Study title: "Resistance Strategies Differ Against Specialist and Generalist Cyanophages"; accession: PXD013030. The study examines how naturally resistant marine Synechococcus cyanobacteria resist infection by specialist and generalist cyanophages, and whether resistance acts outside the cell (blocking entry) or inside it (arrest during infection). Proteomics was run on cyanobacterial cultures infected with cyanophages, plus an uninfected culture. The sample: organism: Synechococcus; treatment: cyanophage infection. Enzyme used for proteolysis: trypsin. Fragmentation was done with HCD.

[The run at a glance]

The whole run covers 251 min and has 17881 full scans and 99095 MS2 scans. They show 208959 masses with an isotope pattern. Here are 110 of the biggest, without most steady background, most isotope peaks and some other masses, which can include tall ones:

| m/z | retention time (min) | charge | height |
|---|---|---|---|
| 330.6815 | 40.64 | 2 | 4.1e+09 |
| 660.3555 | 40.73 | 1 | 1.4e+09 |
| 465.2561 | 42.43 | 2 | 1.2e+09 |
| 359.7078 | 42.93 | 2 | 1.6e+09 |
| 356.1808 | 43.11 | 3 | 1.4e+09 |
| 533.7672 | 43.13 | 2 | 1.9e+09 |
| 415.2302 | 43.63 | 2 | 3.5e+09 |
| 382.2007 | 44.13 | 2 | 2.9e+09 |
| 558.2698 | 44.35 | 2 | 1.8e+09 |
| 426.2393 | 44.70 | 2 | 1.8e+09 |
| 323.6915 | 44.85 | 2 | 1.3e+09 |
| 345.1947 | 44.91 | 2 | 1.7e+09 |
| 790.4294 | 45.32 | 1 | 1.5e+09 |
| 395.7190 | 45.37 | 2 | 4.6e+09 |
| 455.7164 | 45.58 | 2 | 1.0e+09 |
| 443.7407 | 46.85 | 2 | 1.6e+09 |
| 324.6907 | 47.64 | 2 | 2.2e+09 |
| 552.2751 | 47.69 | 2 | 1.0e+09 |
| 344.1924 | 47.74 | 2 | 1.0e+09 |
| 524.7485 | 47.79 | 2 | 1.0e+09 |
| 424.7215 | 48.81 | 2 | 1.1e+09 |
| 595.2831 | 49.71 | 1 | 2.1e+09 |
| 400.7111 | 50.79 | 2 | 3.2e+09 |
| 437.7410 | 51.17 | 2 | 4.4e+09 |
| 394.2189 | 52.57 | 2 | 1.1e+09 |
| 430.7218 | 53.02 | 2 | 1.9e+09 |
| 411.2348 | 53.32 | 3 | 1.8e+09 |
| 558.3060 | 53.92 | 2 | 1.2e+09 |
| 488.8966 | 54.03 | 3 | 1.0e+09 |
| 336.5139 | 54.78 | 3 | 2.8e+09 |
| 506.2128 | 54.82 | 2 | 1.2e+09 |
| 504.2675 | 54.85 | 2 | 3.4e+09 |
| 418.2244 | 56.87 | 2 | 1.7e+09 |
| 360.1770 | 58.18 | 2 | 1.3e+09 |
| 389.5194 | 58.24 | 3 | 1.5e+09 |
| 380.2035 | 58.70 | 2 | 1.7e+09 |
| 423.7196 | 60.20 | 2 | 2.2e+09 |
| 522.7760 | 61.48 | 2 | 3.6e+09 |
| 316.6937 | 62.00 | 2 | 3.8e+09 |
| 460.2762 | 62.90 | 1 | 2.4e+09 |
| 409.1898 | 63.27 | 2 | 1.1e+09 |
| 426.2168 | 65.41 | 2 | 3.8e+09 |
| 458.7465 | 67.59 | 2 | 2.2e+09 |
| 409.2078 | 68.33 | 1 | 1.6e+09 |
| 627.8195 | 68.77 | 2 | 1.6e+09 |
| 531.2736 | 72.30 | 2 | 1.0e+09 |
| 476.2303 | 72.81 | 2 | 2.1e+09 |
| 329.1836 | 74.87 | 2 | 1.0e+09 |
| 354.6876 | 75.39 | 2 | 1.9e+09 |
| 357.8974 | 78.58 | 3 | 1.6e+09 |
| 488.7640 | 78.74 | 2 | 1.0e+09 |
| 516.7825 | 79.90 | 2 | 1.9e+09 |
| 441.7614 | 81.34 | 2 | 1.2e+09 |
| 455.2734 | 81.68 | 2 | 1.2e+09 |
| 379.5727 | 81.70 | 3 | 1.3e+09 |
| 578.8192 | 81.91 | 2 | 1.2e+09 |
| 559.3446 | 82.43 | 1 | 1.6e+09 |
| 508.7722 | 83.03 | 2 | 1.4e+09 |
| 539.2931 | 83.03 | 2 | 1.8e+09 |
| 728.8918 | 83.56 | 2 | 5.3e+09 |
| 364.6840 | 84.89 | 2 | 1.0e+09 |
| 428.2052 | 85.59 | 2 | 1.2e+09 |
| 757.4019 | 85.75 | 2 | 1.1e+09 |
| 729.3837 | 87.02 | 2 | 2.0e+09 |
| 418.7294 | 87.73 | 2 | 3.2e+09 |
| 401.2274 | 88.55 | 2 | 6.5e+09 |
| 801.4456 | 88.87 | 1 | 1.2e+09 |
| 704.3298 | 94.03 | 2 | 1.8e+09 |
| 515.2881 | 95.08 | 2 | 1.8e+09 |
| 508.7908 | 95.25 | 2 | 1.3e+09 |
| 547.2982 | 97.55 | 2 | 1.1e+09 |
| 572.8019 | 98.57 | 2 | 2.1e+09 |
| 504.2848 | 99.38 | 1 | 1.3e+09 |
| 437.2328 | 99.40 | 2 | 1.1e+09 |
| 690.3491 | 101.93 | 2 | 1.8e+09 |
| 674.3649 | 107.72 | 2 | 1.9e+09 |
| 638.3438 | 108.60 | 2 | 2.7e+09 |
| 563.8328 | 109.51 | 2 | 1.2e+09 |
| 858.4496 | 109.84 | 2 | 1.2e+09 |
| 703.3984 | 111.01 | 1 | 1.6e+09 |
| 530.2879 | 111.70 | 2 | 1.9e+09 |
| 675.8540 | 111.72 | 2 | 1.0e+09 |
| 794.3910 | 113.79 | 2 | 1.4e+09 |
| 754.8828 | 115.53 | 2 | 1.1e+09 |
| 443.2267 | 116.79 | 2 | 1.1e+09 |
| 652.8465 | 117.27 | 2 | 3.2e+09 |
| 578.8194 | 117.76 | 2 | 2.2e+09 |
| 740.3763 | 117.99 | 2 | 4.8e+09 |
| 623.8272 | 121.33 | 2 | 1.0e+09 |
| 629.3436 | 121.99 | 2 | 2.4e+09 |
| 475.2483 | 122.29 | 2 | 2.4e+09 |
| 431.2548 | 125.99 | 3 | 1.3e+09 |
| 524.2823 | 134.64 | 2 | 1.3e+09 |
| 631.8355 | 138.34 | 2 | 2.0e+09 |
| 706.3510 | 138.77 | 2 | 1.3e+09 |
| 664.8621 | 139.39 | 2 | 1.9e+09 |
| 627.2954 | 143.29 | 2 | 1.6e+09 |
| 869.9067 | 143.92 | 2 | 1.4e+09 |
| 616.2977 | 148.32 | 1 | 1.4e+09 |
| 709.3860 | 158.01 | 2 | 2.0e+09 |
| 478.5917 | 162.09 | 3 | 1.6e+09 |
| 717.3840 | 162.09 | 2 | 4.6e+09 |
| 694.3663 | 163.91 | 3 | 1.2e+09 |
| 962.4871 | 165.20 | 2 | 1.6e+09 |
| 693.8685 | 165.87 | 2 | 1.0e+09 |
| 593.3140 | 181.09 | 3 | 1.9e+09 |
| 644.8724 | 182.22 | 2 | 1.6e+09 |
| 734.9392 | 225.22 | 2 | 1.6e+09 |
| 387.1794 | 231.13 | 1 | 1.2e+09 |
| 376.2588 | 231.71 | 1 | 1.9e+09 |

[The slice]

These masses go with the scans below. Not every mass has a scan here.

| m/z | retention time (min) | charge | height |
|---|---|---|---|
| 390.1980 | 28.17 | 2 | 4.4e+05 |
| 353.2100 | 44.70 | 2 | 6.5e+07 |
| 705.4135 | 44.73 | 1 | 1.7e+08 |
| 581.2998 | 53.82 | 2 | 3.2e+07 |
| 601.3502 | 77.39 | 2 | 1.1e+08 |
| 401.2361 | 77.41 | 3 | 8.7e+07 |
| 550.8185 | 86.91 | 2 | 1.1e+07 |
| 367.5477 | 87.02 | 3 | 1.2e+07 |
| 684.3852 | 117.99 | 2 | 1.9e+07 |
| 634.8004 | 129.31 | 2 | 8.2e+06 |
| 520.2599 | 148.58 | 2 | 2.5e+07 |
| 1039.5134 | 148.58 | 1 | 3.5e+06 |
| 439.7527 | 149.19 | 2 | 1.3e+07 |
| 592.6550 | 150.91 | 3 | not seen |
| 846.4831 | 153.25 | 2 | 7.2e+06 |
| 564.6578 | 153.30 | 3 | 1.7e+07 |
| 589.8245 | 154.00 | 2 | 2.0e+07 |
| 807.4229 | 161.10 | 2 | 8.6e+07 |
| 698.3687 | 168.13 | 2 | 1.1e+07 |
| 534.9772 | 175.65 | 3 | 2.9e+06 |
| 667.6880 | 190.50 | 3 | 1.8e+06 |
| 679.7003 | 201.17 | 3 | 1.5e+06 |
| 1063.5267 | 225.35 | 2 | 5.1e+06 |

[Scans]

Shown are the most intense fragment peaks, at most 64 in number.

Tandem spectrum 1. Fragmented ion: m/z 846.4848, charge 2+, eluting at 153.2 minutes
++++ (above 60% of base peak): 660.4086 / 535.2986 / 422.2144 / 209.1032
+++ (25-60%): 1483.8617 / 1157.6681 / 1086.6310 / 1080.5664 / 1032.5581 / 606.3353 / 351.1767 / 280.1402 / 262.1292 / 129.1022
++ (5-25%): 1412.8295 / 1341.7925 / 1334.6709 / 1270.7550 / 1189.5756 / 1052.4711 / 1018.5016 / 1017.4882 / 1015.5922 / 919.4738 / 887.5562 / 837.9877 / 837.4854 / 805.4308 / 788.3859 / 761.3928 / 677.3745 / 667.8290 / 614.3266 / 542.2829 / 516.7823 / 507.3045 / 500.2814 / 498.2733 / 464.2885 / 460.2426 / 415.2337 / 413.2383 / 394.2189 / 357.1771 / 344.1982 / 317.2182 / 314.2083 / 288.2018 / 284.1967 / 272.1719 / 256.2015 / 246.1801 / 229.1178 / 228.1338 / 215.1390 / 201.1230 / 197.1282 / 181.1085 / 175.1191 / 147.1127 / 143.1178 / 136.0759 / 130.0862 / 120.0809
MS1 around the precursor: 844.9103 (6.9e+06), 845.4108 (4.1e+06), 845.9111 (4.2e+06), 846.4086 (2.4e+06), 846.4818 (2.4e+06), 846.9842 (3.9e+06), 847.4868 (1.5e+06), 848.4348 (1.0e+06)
Ions assigned: immonium F at 120.0809, y1-H2O at 129.1022, y1-NH3 at 130.0862, y1 at 147.1127, a2 at 181.1085, internal-PV at 197.1282, b2 at 209.1032, internal-NI at 228.1338, y2 at 246.1801, b3-H2O at 262.1292, b3 at 280.1402, y3 at 317.2182, internal-PVF at 344.1982, b4 at 351.1767, a5 at 394.2189, internal-PVFA at 415.2337, b5 at 422.2144, b10^2 at 460.2426, y4 at 464.2885, a6 at 507.3045, b11^2 at 516.7823, b6 at 535.2986, b7 at 606.3353, y6 at 660.4086, b8 at 677.3745, b9 at 805.4308, precursor-H2O^2 at 837.4854, precursor-H2O^2 isotope at 837.9877, b10 at 919.4738, y9 at 1015.5922, b11 at 1032.5581, y10 at 1086.6310, y11 at 1157.6681, y12 at 1270.7550, y13 at 1341.7925, y14 at 1412.8295, y15 at 1483.8617
Peptide call: HAAAAIAAQNIPVFAVK
Confidence: near certain, 99%

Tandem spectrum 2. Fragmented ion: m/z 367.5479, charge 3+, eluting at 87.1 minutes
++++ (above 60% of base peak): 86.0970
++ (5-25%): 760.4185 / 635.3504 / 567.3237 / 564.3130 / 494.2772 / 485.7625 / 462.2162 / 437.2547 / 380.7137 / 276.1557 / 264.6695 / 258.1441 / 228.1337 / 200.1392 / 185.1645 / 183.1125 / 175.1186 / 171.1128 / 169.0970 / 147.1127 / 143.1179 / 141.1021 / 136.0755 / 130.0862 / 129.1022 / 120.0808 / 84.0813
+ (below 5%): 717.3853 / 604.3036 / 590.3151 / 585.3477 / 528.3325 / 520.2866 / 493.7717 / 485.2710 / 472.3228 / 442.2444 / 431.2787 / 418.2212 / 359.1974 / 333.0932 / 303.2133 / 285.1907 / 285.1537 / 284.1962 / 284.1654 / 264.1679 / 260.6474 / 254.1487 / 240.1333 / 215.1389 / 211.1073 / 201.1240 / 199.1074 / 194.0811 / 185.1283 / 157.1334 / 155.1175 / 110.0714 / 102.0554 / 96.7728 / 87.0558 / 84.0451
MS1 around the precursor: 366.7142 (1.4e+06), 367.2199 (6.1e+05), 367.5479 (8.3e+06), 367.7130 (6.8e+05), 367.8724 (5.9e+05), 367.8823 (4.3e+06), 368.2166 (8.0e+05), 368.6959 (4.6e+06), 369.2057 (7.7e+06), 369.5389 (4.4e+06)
Ions assigned: immonium E-H2O at 84.0451, immonium K-NH3 at 84.0813, immonium L/I at 86.0970, immonium N at 87.0558, immonium E at 102.0554, y1-H2O at 129.1022, y1-NH3 at 130.0862, internal-LG-CO at 143.1179, y1 at 147.1127, internal-LG at 171.1128, a2 at 200.1392, b2-NH3 at 211.1073, b2 at 228.1337, y2-H2O at 258.1441, y2 at 276.1557, internal-LGL at 284.1962, internal-NLG at 285.1537, y7^2 at 380.7137, y8^2 at 437.2547, y4 at 462.2162, y9-H2O^2 at 485.2710, y9-NH3^2 at 485.7625, y9^2 at 494.2772, y5 at 590.3151, y7 at 760.4185
Peptide call: LNLGLKGEEK
Confidence: near certain, 99%

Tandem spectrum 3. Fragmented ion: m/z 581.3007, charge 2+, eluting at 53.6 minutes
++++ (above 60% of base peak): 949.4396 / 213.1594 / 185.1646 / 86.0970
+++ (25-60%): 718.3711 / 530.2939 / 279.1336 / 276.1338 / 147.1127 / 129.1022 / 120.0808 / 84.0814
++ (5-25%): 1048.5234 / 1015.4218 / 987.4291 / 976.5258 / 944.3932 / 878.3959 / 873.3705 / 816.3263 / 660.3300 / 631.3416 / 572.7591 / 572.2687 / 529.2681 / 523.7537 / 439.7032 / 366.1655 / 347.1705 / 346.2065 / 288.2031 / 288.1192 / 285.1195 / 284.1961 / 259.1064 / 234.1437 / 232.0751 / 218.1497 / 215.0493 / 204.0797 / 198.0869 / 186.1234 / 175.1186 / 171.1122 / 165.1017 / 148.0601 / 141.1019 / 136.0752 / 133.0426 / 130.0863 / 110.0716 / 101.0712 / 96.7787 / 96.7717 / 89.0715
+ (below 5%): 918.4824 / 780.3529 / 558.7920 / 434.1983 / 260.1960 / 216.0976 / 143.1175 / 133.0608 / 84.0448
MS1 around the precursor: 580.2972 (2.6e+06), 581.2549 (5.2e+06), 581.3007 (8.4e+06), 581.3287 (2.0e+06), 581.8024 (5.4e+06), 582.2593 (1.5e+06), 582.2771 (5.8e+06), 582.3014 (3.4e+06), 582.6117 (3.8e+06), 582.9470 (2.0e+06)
Ions assigned: immonium K-NH3 at 84.0814, immonium L/I at 86.0970, y1-H2O at 129.1022, y1-NH3 at 130.0863, immonium C(cam) at 133.0426, internal-VA-CO at 143.1175, y1 at 147.1127, internal-VA at 171.1122, a2 at 185.1646, internal-TN-H2O at 198.0869, internal-AC(+57.02)-CO at 204.0797, b2 at 213.1594, internal-TN at 216.0976, y2 at 218.1497, internal-AC(+57.02) at 232.0751, b3 at 284.1961, y8^2 at 439.7032, y5 at 530.2939, y6 at 631.3416, y7 at 718.3711, y8 at 878.3959, y9 at 949.4396
Peptide call: IVAC(+57.02)STPTNAK
Confidence: near certain, 99%

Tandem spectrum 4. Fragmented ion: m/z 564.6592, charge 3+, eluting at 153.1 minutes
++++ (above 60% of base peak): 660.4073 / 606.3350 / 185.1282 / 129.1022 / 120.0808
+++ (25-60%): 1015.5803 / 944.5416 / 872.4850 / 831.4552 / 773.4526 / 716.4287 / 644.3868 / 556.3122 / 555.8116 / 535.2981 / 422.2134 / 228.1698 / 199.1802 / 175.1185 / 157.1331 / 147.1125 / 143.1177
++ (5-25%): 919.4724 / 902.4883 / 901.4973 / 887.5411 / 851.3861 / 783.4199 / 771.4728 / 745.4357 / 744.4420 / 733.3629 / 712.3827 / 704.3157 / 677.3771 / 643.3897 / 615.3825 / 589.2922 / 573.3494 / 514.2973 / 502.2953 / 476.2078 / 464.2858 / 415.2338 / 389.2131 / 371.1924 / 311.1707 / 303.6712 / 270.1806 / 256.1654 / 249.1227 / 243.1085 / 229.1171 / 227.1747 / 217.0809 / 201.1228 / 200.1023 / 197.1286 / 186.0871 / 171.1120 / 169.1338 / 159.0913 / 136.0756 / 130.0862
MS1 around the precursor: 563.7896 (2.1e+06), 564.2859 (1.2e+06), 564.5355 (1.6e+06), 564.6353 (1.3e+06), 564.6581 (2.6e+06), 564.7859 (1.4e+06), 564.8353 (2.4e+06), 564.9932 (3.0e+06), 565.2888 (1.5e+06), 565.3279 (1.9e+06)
The same neutral mass as scan 1, in a different charge state and at about the same time. Shared peaks include scan 1's b5, b6, b7, b8, b10, y1, y4 and y6.
Ions assigned: immonium F at 120.0808, y1-H2O at 129.1022, y1-NH3 at 130.0862, y1 at 147.1125, y2-H2O at 228.1698, internal-AAI at 256.1654, b7^2 at 303.6712, internal-PVFA at 415.2338, b5 at 422.2134, y4 at 464.2858, b6 at 535.2981, b7 at 606.3350, y6 at 660.4073, b8 at 677.3771, y8 at 887.5411, b10 at 919.4724
Peptide call: HAAAAIAAQNIPVFAVK
Confidence: near certain, 99%

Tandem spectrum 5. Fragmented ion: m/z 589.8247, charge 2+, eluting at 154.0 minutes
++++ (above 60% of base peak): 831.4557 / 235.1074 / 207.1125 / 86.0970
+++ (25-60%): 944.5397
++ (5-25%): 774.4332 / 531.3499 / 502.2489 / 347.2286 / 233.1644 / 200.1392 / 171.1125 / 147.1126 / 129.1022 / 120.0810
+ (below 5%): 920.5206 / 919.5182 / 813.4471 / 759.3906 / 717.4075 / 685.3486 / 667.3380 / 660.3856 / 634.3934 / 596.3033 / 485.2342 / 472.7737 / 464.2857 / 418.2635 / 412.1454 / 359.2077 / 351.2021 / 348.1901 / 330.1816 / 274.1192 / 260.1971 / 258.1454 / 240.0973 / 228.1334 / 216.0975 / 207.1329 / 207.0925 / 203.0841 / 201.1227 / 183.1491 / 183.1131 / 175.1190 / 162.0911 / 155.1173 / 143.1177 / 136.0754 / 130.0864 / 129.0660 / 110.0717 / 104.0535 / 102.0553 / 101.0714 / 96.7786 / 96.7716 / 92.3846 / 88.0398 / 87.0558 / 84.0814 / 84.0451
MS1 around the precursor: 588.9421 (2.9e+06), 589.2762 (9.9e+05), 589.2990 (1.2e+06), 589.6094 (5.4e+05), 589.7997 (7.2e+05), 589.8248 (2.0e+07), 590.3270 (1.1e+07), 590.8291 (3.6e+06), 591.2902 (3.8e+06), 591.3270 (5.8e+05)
Ions assigned: immonium E-H2O at 84.0451, immonium K-NH3 at 84.0814, immonium L/I at 86.0970, immonium E at 102.0553, immonium F at 120.0810, y1-H2O at 129.1022, y1-NH3 at 130.0864, internal-IG-CO at 143.1177, y1 at 147.1126, internal-IG at 171.1125, internal-SL-H2O at 183.1131, internal-SL at 201.1227, a2 at 207.1125, internal-IGG at 228.1334, b2 at 235.1074, y2 at 260.1971, b3-H2O at 330.1816, y3 at 347.2286, b3 at 348.1901, y7^2 at 359.2077, y4 at 418.2635, y10^2 at 472.7737, y5 at 531.3499, y6 at 660.3856, y7 at 717.4075, y8 at 774.4332, y9-H2O at 813.4471, y9 at 831.4557, y10 at 944.5397
Peptide call: SFIGGGELASLK
Confidence: near certain, 99%

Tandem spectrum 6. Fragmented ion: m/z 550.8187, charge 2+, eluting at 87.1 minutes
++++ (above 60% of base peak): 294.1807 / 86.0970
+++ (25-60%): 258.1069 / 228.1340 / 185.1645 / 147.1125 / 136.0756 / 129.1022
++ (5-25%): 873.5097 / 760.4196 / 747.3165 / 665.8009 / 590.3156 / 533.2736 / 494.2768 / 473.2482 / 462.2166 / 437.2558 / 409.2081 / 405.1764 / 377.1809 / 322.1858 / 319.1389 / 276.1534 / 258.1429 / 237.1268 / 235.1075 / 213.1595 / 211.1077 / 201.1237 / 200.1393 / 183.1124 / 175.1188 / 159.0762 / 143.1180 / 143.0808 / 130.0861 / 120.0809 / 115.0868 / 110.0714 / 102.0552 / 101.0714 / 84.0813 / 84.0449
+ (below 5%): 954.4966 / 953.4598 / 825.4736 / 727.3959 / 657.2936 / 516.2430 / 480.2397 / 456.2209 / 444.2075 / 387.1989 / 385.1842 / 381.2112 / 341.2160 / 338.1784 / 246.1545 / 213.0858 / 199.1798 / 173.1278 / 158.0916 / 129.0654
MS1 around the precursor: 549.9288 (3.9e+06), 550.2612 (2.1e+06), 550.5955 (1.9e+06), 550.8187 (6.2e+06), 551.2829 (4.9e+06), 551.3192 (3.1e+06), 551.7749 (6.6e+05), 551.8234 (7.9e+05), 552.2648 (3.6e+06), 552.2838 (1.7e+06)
Same neutral mass as scan 2, in a different charge state and at about the same time. Recurring here: that scan's b2, y1, y2, y4, y5, y7, y8^2 and y9^2.
Ions assigned: immonium E-H2O at 84.0449, immonium K-NH3 at 84.0813, immonium L/I at 86.0970, immonium E at 102.0552, y1-H2O at 129.1022, y1-NH3 at 130.0861, y1 at 147.1125, a2 at 200.1393, b2-NH3 at 211.1077, b2 at 228.1340, y2-H2O at 258.1429, y2 at 276.1534, b3 at 341.2160, b4-NH3 at 381.2112, y8^2 at 437.2558, y4-H2O at 444.2075, y4 at 462.2166, y9^2 at 494.2768, y5 at 590.3156, y7 at 760.4196, b8 at 825.4736, y8 at 873.5097
Peptide call: LNLGLKGEEK
Confidence: near certain, 99%

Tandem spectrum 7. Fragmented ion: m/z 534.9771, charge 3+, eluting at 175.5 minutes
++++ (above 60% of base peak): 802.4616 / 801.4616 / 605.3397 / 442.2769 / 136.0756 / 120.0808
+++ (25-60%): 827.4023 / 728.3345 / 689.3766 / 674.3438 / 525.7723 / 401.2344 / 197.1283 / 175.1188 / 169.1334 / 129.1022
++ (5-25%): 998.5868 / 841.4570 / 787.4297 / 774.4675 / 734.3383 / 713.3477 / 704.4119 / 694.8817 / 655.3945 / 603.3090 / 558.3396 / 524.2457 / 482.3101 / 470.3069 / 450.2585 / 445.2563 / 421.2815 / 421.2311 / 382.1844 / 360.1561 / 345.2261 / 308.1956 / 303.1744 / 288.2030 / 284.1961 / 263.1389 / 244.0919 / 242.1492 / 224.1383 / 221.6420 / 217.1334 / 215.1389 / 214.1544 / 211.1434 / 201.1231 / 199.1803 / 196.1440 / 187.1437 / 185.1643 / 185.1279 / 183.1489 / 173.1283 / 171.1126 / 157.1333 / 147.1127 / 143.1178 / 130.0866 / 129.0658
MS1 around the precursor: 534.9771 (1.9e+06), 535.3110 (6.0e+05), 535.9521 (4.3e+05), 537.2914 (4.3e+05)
Ions assigned: immonium F at 120.0808, immonium Y at 136.0756, internal-VA-CO at 143.1178, internal-PV-CO at 169.1334, internal-VA at 171.1126, y1 at 175.1188, internal-PL-CO at 183.1489, internal-PV at 197.1283, internal-PL at 211.1434, a2 at 217.1334, y4^2 at 221.6420, internal-VY at 263.1389, y5^2 at 303.1744, internal-PPL at 308.1956, y3 at 345.2261, b3 at 382.1844, y7^2 at 401.2344, internal-PPLL at 421.2815, y4 at 442.2769, internal-HPPL at 445.2563, b8^2 at 450.2585, y5 at 605.3397, internal-PHPPLL at 655.3945, b6 at 689.3766, y6 at 704.4119, a7 at 774.4675, y7 at 801.4616, b7 at 802.4616, b9 at 998.5868
Peptide call: FPHPPLLPVYPVAR
Confidence: near certain, 99%

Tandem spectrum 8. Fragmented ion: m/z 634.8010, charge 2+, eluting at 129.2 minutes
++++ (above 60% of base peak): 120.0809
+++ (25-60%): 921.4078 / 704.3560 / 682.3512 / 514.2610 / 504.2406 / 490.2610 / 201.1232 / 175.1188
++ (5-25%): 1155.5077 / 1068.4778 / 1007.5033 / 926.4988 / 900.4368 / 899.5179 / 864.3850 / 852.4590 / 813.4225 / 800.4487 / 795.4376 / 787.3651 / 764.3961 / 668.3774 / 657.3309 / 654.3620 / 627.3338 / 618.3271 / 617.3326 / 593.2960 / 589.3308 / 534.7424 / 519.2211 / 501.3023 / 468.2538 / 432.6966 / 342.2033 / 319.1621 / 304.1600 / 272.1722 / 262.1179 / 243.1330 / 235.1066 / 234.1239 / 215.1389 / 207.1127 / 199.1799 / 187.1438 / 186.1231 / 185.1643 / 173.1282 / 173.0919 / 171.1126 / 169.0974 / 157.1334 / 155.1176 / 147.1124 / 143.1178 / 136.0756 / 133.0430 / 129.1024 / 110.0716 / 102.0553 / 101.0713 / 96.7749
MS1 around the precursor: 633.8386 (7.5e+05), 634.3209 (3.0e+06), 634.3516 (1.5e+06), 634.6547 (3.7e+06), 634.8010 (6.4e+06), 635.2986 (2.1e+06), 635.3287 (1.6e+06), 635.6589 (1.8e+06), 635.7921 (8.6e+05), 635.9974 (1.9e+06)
Ions assigned: immonium E at 102.0553, immonium F at 120.0809, immonium C(cam) at 133.0430, a2 at 173.1282, y1 at 175.1188, b2 at 201.1232, y2 at 304.1600, y7^2 at 432.6966, y4 at 490.2610, y9^2 at 534.7424, y5 at 589.3308, y6 at 704.3560, y7 at 864.3850, y8 at 921.4078, y9 at 1068.4778, y10 at 1155.5077
Peptide call: LSFGC(+57.02)DVSVER
Confidence: near certain, 99%

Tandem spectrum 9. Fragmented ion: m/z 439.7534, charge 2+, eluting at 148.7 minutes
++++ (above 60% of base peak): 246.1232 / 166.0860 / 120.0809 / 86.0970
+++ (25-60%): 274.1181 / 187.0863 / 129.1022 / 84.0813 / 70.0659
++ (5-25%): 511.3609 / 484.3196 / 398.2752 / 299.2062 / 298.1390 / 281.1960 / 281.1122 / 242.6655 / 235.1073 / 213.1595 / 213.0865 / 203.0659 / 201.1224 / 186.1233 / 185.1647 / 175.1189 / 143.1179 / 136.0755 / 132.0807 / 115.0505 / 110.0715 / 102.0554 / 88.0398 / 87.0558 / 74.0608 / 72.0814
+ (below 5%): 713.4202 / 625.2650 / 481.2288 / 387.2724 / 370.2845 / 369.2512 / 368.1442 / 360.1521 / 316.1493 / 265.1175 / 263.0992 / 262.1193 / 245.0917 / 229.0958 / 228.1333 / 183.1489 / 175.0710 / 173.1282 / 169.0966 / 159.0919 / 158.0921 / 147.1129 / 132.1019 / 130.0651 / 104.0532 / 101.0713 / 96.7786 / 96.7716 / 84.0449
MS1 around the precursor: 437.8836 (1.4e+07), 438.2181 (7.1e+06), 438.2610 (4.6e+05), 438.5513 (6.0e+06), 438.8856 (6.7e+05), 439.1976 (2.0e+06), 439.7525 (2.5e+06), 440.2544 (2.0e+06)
Ions assigned: immonium V at 72.0814, immonium K-NH3 at 84.0813, immonium L/I at 86.0970, immonium D at 88.0398, immonium F at 120.0809, y1 at 166.0860, b2-NH3 at 169.0966, internal-LS-CO at 173.1282, internal-SD-CO at 175.0710, internal-LV-CO at 185.1647, b2 at 186.1233, internal-LS at 201.1224, internal-SD at 203.0659, internal-LV at 213.1595, y2-H2O at 263.0992, y2 at 281.1122, b3-H2O at 281.1960, internal-LSD-H2O at 298.1390, b3 at 299.2062, internal-LSD at 316.1493, y3 at 368.1442, b4 at 398.2752, y4 at 481.2288, b5 at 511.3609, b7 at 713.4202
Peptide call: GKLVLSDF
Confidence: near certain, 99%

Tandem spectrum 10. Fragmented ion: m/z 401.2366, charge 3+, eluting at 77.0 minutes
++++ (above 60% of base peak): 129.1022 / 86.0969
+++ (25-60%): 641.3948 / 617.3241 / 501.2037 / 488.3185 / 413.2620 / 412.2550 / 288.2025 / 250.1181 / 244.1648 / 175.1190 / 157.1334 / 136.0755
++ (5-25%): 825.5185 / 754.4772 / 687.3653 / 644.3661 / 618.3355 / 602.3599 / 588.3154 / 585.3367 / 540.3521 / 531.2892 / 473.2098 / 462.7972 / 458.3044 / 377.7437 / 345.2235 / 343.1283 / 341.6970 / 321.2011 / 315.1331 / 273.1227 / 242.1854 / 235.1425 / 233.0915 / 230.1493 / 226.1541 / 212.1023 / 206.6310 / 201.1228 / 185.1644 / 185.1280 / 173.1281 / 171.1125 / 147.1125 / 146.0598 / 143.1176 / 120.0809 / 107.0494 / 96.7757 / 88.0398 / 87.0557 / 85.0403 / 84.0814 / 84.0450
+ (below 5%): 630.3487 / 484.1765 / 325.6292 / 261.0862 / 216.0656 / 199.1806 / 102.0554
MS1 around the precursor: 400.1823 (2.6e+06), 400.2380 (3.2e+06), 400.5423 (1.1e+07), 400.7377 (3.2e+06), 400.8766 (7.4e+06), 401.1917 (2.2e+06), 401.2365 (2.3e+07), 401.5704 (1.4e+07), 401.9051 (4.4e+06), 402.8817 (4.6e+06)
Ions assigned: immonium K-NH3 at 84.0814, immonium L/I at 86.0969, a1 at 87.0557, y1-H2O at 129.1022, immonium Y at 136.0755, y1 at 147.1125, y4^2 at 206.6310, y2-H2O at 226.1541, y2 at 244.1648, a2 at 250.1181, b2-NH3 at 261.0862, y6^2 at 321.2011, y7^2 at 377.7437, y4 at 412.2550, y8^2 at 413.2620, y9^2 at 462.7972, y5 at 540.3521, y6 at 641.3948, y7 at 754.4772, y8 at 825.5185
Peptide call: NYVALTKPAPK
Confidence: near certain, 99%

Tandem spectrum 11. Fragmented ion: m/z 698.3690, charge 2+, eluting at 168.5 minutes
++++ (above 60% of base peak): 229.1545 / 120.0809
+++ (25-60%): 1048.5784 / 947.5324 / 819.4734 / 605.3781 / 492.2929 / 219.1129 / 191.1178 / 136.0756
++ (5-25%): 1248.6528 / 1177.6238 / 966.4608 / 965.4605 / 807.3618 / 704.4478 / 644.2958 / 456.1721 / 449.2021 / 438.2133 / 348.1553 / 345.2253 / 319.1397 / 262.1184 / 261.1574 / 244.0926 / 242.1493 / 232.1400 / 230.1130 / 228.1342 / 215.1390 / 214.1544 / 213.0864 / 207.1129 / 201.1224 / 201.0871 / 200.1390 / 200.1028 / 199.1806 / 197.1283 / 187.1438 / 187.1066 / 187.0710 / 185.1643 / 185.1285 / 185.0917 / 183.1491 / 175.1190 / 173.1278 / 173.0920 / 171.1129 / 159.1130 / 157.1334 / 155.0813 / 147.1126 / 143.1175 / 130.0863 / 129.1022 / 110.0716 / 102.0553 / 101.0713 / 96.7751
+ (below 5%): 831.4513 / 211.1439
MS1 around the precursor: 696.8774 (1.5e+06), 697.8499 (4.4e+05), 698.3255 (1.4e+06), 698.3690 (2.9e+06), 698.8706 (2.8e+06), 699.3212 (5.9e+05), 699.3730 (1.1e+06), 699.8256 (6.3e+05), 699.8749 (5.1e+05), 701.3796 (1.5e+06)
Ions assigned: immonium Q at 101.0713, immonium E at 102.0553, immonium F at 120.0809, internal-LG-CO at 143.1175, internal-LG at 171.1129, internal-AE-CO at 173.0920, y1 at 175.1190, a2 at 191.1178, internal-AE at 201.0871, b2 at 219.1129, internal-TQ at 230.1130, y2 at 232.1400, internal-QD at 244.0926, internal-IF at 261.1574, y3 at 345.2253, b3 at 348.1553, b4 at 449.2021, y4 at 492.2929, y5 at 605.3781, y6 at 704.4478, y7 at 819.4734, y8 at 947.5324, y9 at 1048.5784, y10 at 1177.6238, y11 at 1248.6528
Peptide call: FAETQDVIFLGR
Confidence: near certain, 99%

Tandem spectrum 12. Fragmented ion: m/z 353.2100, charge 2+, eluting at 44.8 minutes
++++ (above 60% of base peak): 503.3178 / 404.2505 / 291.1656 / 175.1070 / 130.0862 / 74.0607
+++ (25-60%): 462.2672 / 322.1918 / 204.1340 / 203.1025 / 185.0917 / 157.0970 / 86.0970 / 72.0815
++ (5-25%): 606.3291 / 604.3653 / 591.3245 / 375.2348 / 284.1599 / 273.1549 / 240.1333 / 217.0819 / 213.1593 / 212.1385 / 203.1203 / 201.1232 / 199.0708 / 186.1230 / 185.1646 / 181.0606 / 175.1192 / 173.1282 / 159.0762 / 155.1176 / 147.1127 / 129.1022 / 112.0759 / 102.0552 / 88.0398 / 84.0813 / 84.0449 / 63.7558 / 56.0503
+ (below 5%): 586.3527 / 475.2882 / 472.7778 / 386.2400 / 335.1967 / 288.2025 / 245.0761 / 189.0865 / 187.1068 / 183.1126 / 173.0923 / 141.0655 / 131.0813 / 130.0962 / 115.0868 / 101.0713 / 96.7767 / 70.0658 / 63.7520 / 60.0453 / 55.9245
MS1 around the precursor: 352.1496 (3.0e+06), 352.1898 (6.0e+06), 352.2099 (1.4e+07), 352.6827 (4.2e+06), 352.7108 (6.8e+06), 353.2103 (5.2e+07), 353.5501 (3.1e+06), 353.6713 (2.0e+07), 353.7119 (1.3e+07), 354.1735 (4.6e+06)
Ions assigned: immonium S at 60.0453, immonium V at 72.0815, a1 at 74.0607, immonium K-NH3 at 84.0813, immonium L/I at 86.0970, y1-H2O at 129.1022, y1-NH3 at 130.0862, y1 at 147.1127, internal-TV-CO at 173.1282, a2 at 175.1070, internal-TV-H2O at 183.1126, b2-H2O at 185.0917, internal-VI-CO at 185.1646, y2-H2O at 186.1230, y2-NH3 at 187.1068, internal-TV at 201.1232, b2 at 203.1025, y2 at 204.1340, internal-VI at 213.1593, y3-H2O at 273.1549, b3-H2O at 284.1599, y3 at 291.1656, y4-H2O at 386.2400, y4 at 404.2505, y5 at 503.3178, y6-H2O at 586.3527, y6 at 604.3653
Peptide call: TTVISGK
Confidence: near certain, 99%

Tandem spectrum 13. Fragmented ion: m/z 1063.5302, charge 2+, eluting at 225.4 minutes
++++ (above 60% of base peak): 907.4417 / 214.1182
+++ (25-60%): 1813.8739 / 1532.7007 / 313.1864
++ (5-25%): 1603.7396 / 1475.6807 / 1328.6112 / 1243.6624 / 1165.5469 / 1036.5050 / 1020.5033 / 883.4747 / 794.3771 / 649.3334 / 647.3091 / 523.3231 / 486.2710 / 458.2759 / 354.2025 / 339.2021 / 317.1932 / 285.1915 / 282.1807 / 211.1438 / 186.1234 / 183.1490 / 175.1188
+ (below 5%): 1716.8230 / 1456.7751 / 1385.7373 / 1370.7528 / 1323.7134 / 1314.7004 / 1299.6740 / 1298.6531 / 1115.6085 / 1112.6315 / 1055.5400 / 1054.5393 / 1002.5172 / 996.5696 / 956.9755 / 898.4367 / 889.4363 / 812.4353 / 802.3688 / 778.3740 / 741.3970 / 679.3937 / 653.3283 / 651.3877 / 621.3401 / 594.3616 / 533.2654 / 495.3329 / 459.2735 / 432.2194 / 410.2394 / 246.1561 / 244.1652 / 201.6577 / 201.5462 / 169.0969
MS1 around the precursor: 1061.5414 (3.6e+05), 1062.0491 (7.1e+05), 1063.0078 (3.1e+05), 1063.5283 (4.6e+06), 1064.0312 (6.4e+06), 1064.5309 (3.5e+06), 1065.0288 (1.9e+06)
Ions assigned: y1 at 175.1188, internal-PL-CO at 183.1490, a2 at 186.1234, internal-PL at 211.1438, b2 at 214.1182, y2 at 246.1561, internal-PLA at 282.1807, a3 at 285.1915, b3 at 313.1864, y3 at 317.1932, internal-PLAG at 339.2021, b4 at 410.2394, y4 at 432.2194, internal-PLAGF at 486.2710, b5 at 523.3231, y5 at 533.2654, b6 at 594.3616, y6 at 647.3091, internal-PLAGFY at 649.3334, b7 at 651.3877, y7 at 794.3771, y14^2 at 802.3688, y16-H2O^2 at 898.4367, y16^2 at 907.4417, y17^2 at 956.9755, y9 at 1036.5050, y10 at 1165.5469, y11 at 1328.6112, y12 at 1475.6807, y13 at 1532.7007, y14 at 1603.7396, y15 at 1716.8230, y16 at 1813.8739
Peptide call: (+57.02)-VGVPLAGFYEEIFNTDAAR
Confidence: likely, 75%
Other contenders: other, long shot, 25%

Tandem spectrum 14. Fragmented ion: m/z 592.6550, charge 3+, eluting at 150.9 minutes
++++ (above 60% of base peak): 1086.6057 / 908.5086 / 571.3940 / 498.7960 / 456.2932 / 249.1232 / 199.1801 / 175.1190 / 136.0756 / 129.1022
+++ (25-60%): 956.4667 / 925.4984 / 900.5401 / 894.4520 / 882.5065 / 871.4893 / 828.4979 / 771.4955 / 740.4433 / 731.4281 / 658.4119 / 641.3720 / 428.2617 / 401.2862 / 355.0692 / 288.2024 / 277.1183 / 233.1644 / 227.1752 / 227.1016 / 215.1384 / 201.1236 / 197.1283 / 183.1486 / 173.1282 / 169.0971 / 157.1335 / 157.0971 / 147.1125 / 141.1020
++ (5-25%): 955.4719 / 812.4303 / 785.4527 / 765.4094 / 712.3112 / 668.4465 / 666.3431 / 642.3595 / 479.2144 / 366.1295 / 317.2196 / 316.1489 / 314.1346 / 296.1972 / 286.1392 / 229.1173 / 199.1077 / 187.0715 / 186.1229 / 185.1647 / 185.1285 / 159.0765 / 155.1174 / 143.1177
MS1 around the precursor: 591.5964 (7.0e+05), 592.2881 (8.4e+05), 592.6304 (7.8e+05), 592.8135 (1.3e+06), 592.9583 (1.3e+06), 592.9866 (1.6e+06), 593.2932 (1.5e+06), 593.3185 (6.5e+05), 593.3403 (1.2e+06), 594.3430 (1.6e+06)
Ions assigned: a2 at 157.1335, y1 at 175.1190, b2 at 185.1285, y2 at 288.2024, y4 at 456.2932, b6 at 666.3431, b7 at 765.4094, y7 at 785.4527, y8 at 882.5065, b8 at 894.4520
Peptide call: ALLHAC(+57.02)VEPSEIPAIR
Confidence: near certain, 99%

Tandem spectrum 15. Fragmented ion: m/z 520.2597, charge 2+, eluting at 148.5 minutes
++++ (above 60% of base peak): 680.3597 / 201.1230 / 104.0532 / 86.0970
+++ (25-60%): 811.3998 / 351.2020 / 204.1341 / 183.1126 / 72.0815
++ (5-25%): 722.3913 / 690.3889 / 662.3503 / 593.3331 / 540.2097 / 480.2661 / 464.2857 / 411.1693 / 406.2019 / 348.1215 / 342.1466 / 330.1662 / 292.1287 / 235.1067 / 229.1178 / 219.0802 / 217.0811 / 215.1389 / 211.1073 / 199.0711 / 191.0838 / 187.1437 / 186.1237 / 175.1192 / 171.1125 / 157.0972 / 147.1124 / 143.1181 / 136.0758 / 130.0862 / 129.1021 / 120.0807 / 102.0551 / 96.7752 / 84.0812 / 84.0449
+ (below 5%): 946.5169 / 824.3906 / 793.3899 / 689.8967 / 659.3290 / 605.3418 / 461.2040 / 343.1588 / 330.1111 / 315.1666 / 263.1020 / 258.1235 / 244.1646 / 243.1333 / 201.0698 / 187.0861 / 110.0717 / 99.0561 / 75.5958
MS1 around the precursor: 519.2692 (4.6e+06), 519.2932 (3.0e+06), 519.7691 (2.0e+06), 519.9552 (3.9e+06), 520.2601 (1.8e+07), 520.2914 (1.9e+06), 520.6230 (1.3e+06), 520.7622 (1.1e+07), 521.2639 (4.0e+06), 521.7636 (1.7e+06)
Ions assigned: immonium V at 72.0815, immonium E-H2O at 84.0449, immonium K-NH3 at 84.0812, immonium L/I at 86.0970, a1 at 102.0551, immonium M at 104.0532, immonium F at 120.0807, y1-H2O at 129.1021, y1-NH3 at 130.0862, y1 at 147.1124, y2-H2O at 186.1237, internal-MS-CO at 191.0838, internal-SE-H2O at 199.0711, internal-MS-H2O at 201.0698, a2 at 201.1230, y2 at 204.1341, b2-H2O at 211.1073, internal-EL-CO at 215.1389, internal-SE at 217.0811, internal-MS at 219.0802, b2 at 229.1178, internal-EL at 243.1333, internal-MSE-H2O at 330.1111, internal-SEL at 330.1662, b3-H2O at 342.1466, internal-MSE at 348.1215, y3 at 351.2020, y7^2 at 406.2019, internal-MSEL at 461.2040, y4 at 464.2857, y5 at 593.3331, y6-H2O at 662.3503, y6 at 680.3597, y7-H2O at 793.3899, y7 at 811.3998
Peptide call: EVMSELFGK
Confidence: near certain, 99%

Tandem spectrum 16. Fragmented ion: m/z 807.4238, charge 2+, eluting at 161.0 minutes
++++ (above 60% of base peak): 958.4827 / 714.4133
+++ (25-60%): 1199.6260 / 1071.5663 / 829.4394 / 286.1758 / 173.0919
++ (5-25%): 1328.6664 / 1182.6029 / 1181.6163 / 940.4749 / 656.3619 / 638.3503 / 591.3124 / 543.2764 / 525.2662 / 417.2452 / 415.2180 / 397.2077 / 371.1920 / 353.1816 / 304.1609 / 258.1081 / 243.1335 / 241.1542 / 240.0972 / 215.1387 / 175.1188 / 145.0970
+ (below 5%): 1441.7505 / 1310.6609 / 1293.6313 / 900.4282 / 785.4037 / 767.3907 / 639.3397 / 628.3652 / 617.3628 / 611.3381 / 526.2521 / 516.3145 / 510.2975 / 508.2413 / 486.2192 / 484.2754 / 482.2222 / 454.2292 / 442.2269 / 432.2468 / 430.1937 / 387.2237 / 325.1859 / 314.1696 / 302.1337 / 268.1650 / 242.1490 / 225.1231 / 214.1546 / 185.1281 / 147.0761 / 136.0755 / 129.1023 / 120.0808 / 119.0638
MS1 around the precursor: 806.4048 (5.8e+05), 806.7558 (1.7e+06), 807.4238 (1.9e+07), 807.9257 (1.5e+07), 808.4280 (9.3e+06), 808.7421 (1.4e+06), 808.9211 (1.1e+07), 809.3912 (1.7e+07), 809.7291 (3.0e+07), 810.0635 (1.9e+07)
Ions assigned: a2 at 145.0970, b2 at 173.0919, y1 at 175.1188, internal-AL at 185.1281, internal-QL-CO at 214.1546, internal-LE-CO at 215.1387, internal-LE-H2O at 225.1231, internal-EQ-H2O at 240.0972, internal-QL at 242.1490, internal-LE at 243.1335, internal-EQ at 258.1081, b3-H2O at 268.1650, b3 at 286.1758, y2 at 304.1609, internal-ALE at 314.1696, internal-LEQ-H2O at 353.1816, internal-LEQ at 371.1920, a4 at 387.2237, b4-H2O at 397.2077, b4 at 415.2180, y3 at 417.2452, internal-ALEQ at 442.2269, internal-LEQL at 484.2754, internal-QLED at 486.2192, y4 at 516.3145, b5-H2O at 525.2662, b5-NH3 at 526.2521, b5 at 543.2764, y10-H2O^2 at 591.3124, y5 at 617.3628, a6 at 628.3652, b6-H2O at 638.3503, b6-NH3 at 639.3397, b6 at 656.3619, y6 at 714.4133, b7-H2O at 767.3907, b7 at 785.4037, y7 at 829.4394, b8 at 900.4282, y8-H2O at 940.4749, y8 at 958.4827, y9 at 1071.5663, y10-H2O at 1181.6163, y10-NH3 at 1182.6029, y10 at 1199.6260, y11 at 1328.6664, y12 at 1441.7505
Peptide call: TALEQLEDPTVLER
Confidence: near certain, 99%

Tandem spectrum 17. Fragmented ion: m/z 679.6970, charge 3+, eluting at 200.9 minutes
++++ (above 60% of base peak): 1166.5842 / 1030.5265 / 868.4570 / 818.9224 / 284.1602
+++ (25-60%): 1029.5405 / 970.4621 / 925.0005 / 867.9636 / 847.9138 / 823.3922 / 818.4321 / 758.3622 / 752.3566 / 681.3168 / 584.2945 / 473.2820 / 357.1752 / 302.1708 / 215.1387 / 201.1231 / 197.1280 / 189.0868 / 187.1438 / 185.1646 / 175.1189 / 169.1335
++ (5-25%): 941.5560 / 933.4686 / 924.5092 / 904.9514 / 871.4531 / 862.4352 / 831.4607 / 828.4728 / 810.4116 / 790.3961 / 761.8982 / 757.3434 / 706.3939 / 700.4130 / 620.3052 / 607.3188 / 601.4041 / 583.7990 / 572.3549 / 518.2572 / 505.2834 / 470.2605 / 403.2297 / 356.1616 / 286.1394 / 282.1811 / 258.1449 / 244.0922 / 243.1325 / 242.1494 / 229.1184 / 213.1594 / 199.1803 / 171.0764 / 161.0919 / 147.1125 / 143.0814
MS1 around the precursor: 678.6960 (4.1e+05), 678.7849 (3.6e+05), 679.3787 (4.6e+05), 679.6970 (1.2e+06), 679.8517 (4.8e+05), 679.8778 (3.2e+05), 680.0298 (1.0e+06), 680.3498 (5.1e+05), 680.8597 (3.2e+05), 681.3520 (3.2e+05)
Ions assigned: y1 at 147.1125, a2 at 161.0919, b2-H2O at 171.0764, b2 at 189.0868, internal-PAL at 282.1811, b3-H2O at 284.1602, internal-N(+0.98)GL at 286.1394, b3 at 302.1708, internal-NEL at 357.1752, internal-NELL at 470.2605, y5 at 505.2834, y11^2 at 584.2945, y6 at 620.3052, y14^2 at 761.8982, y15-NH3^2 at 810.4116, y15^2 at 818.9224, y8 at 862.4352, y16^2 at 868.4570, b17-H2O^2 at 871.4531, y17^2 at 925.0005, y9 at 933.4686, y10 at 1030.5265
Peptide call: STLVNELLHPALEN(+0.98)GLGMK
Confidence: near certain, 98%

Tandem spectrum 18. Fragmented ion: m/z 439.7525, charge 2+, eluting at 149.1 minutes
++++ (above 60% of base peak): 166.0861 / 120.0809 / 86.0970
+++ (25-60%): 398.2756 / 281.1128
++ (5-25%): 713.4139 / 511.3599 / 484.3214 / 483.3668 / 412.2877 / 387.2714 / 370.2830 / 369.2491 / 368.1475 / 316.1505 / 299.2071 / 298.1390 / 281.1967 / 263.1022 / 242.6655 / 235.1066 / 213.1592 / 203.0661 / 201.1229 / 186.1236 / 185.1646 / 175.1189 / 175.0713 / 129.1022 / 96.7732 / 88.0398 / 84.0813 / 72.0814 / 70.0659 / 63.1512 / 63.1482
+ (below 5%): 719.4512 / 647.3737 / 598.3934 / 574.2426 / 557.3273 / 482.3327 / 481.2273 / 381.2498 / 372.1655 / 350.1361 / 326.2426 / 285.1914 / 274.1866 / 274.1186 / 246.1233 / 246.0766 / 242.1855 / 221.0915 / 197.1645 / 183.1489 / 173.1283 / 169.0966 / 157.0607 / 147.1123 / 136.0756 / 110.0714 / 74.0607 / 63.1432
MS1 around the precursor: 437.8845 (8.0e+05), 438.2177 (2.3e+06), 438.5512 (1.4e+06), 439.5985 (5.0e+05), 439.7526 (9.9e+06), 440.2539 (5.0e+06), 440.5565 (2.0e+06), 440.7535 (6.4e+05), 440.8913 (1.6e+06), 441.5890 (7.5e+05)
The same precursor as scan 9 and at about the same time. Recurring here: that scan's b3, b4, b5, b7, y1, y2, y3 and y4.
Ions assigned: immonium V at 72.0814, immonium K-NH3 at 84.0813, immonium L/I at 86.0970, immonium D at 88.0398, immonium F at 120.0809, y1 at 166.0861, b2-NH3 at 169.0966, internal-LS-CO at 173.1283, internal-SD-CO at 175.0713, internal-LV-CO at 185.1646, b2 at 186.1236, internal-LS at 201.1229, internal-SD at 203.0661, internal-LV at 213.1592, internal-KL at 242.1855, y2-H2O at 263.1022, y2 at 281.1128, b3-H2O at 281.1967, internal-LSD-H2O at 298.1390, b3 at 299.2071, internal-LSD at 316.1505, internal-LVL at 326.2426, y3-H2O at 350.1361, y3 at 368.1475, a4 at 370.2830, b4-NH3 at 381.2498, b4 at 398.2756, y4 at 481.2273, a5 at 483.3668, b5 at 511.3599, b6 at 598.3934, b7 at 713.4139
Peptide call: GKLVLSDF
Confidence: near certain, 99%

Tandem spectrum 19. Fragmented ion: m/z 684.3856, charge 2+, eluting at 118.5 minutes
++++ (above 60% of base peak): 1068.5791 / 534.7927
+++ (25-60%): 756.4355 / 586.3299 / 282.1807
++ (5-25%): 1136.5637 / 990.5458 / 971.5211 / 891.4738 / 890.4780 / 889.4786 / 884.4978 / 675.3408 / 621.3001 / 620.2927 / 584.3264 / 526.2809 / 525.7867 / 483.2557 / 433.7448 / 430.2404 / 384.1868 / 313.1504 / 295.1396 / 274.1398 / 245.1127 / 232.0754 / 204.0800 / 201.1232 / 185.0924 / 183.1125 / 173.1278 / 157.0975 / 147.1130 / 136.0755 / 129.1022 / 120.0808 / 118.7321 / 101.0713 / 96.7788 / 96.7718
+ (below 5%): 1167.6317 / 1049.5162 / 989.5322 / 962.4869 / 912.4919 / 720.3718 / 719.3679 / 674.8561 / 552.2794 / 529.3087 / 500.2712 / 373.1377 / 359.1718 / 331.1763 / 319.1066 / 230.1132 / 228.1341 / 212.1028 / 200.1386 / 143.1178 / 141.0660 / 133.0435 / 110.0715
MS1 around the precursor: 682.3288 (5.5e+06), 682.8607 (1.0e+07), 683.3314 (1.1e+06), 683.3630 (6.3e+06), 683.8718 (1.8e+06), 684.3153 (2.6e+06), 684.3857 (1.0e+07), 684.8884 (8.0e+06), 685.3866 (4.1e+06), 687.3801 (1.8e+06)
Ions assigned: immonium Q at 101.0713, internal-VG-CO at 129.1022, internal-VG at 157.0975, a2 at 173.1278, b2-H2O at 183.1125, internal-PS at 185.0924, b2 at 201.1232, internal-AVG at 228.1341, y3 at 274.1398, b3-H2O at 282.1807, internal-PSQ-H2O at 295.1396, internal-PSQ at 313.1504, internal-PSQA at 384.1868, y4 at 430.2404, y9-H2O^2 at 433.7448, internal-PSQAV at 483.2557, y11-H2O^2 at 525.7867, y11-NH3^2 at 526.2809, y5 at 529.3087, y11^2 at 534.7927, y12^2 at 584.3264, y6 at 586.3299, y8 at 756.4355, y9 at 884.4978, y10 at 971.5211, y11 at 1068.5791
Peptide call: ISVPSQAVGVRPSA
Confidence: near certain, 99%

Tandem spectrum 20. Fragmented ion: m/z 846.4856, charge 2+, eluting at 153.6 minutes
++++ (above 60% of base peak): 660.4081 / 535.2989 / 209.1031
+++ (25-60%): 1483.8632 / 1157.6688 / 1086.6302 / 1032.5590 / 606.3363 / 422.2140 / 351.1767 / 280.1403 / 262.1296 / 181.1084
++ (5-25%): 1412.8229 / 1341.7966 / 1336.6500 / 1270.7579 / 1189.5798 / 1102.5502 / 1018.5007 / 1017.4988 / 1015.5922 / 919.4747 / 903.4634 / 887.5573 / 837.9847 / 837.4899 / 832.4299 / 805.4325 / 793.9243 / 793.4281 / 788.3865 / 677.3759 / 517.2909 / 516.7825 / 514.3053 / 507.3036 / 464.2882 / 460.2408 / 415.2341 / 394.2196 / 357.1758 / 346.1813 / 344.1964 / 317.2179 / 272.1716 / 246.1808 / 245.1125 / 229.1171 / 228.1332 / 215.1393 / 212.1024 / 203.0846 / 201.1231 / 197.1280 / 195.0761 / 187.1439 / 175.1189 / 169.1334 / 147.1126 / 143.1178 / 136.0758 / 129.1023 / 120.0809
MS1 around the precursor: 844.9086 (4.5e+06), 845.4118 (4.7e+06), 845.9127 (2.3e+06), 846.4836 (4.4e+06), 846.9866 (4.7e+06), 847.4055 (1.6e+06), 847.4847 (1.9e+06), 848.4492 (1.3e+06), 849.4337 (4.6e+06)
The same neutral mass as scan 4, in a different charge state. Shared peaks include that scan's b5, b6, b7, b8, b10, y1, y4 and y6.
Ions assigned: immonium F at 120.0809, y1-H2O at 129.1023, y1 at 147.1126, internal-PV-CO at 169.1334, a2 at 181.1084, internal-PV at 197.1280, b2 at 209.1031, internal-NI at 228.1332, y2 at 246.1808, b3-H2O at 262.1296, b3 at 280.1403, y3 at 317.2179, internal-PVF at 344.1964, b4 at 351.1767, a5 at 394.2196, internal-PVFA at 415.2341, b5 at 422.2140, b10^2 at 460.2408, y4 at 464.2882, a6 at 507.3036, internal-PVFAV at 514.3053, b11^2 at 516.7825, b6-H2O at 517.2909, b6 at 535.2989, b7 at 606.3363, y6 at 660.4081, b8 at 677.3759, b9 at 805.4325, b10 at 919.4747, y9 at 1015.5922, b11 at 1032.5590, y10 at 1086.6302, y11 at 1157.6688, y12 at 1270.7579, y13 at 1341.7966, y14 at 1412.8229, y15 at 1483.8632
Peptide call: HAAAAIAAQNIPVFAVK
Confidence: near certain, 99%

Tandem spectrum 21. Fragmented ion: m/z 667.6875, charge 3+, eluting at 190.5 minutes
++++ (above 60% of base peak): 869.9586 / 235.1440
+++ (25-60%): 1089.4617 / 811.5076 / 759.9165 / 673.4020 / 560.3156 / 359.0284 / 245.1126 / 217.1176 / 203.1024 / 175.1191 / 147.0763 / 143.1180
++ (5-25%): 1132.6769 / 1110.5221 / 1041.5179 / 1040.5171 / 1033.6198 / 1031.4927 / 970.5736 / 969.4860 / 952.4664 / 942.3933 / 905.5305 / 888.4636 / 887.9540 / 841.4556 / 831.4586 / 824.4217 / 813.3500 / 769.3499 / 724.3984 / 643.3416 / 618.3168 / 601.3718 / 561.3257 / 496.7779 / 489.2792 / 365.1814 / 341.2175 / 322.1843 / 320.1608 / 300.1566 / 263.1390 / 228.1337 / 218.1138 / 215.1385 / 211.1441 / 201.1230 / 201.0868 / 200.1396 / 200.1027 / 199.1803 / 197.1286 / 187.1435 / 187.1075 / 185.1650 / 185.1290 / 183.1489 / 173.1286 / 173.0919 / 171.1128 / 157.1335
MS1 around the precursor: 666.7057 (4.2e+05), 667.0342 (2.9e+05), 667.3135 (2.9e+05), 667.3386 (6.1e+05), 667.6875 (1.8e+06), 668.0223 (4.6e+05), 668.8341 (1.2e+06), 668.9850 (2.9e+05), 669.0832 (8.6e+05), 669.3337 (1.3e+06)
Ions assigned: y1 at 175.1191, internal-VAG at 228.1337, a2 at 235.1440, b2 at 263.1390, b3 at 320.1608, internal-LVAG at 341.2175, y4 at 489.2792, y5 at 560.3156, y12^2 at 618.3168, y6 at 673.4020, y14^2 at 724.3984, y15^2 at 759.9165, y16^2 at 841.4556, y17^2 at 869.9586, y9 at 970.5736, b11-H2O at 1110.5221
Peptide call: YVGYALVAGDPSILAVNTR and a sodium ion in place of a proton (+21.982 Da), position not fixed by the fragments
Confidence: very likely, 90%

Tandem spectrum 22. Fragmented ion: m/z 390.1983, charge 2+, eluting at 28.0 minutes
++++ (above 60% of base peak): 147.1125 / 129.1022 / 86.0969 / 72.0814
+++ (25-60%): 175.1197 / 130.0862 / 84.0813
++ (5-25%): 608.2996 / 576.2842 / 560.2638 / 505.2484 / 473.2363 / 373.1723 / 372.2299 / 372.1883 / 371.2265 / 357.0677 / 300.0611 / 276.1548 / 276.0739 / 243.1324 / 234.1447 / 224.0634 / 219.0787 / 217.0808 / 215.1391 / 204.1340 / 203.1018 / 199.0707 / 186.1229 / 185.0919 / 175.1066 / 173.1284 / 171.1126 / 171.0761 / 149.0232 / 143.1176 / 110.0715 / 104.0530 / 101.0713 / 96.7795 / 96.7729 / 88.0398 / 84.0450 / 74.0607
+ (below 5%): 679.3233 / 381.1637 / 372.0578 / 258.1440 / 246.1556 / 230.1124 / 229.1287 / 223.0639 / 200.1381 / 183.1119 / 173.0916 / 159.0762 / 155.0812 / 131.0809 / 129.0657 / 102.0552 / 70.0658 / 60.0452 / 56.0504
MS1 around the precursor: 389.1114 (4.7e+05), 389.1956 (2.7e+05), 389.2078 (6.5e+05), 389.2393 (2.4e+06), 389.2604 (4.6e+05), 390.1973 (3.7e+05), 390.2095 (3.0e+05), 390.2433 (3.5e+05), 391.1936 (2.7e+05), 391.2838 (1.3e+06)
Ions assigned: none made
Peptide call: no confident match

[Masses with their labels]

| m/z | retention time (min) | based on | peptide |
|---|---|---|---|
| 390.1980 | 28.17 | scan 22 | no label |
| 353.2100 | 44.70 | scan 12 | TTVISGK |
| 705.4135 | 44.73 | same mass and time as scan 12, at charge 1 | TTVISGK |
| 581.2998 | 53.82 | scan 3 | IVAC(+57.02)STPTNAK |
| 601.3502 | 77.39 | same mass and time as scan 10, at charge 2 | NYVALTKPAPK |
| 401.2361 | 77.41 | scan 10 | NYVALTKPAPK |
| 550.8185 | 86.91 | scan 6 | LNLGLKGEEK |
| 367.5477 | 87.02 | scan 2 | LNLGLKGEEK |
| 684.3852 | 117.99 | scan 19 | ISVPSQAVGVRPSA |
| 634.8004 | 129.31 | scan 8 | LSFGC(+57.02)DVSVER |
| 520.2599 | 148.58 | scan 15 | EVMSELFGK |
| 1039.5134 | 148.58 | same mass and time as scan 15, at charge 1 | EVMSELFGK |
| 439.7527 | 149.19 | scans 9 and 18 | GKLVLSDF |
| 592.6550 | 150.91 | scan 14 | ALLHAC(+57.02)VEPSEIPAIR |
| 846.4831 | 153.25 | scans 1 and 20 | HAAAAIAAQNIPVFAVK |
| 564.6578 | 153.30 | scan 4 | HAAAAIAAQNIPVFAVK |
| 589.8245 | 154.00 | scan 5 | SFIGGGELASLK |
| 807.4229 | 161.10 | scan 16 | TALEQLEDPTVLER |
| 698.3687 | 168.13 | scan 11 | FAETQDVIFLGR |
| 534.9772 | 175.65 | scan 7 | FPHPPLLPVYPVAR |
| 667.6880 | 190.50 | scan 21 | YVGYALVAGDPSILAVNTR plus a sodium ion in place of a proton (+21.982 Da), site not determined |
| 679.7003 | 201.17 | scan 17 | STLVNELLHPALEN(+0.98)GLGMK |
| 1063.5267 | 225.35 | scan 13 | (+57.02)-VGVPLAGFYEEIFNTDAAR (uncertain) |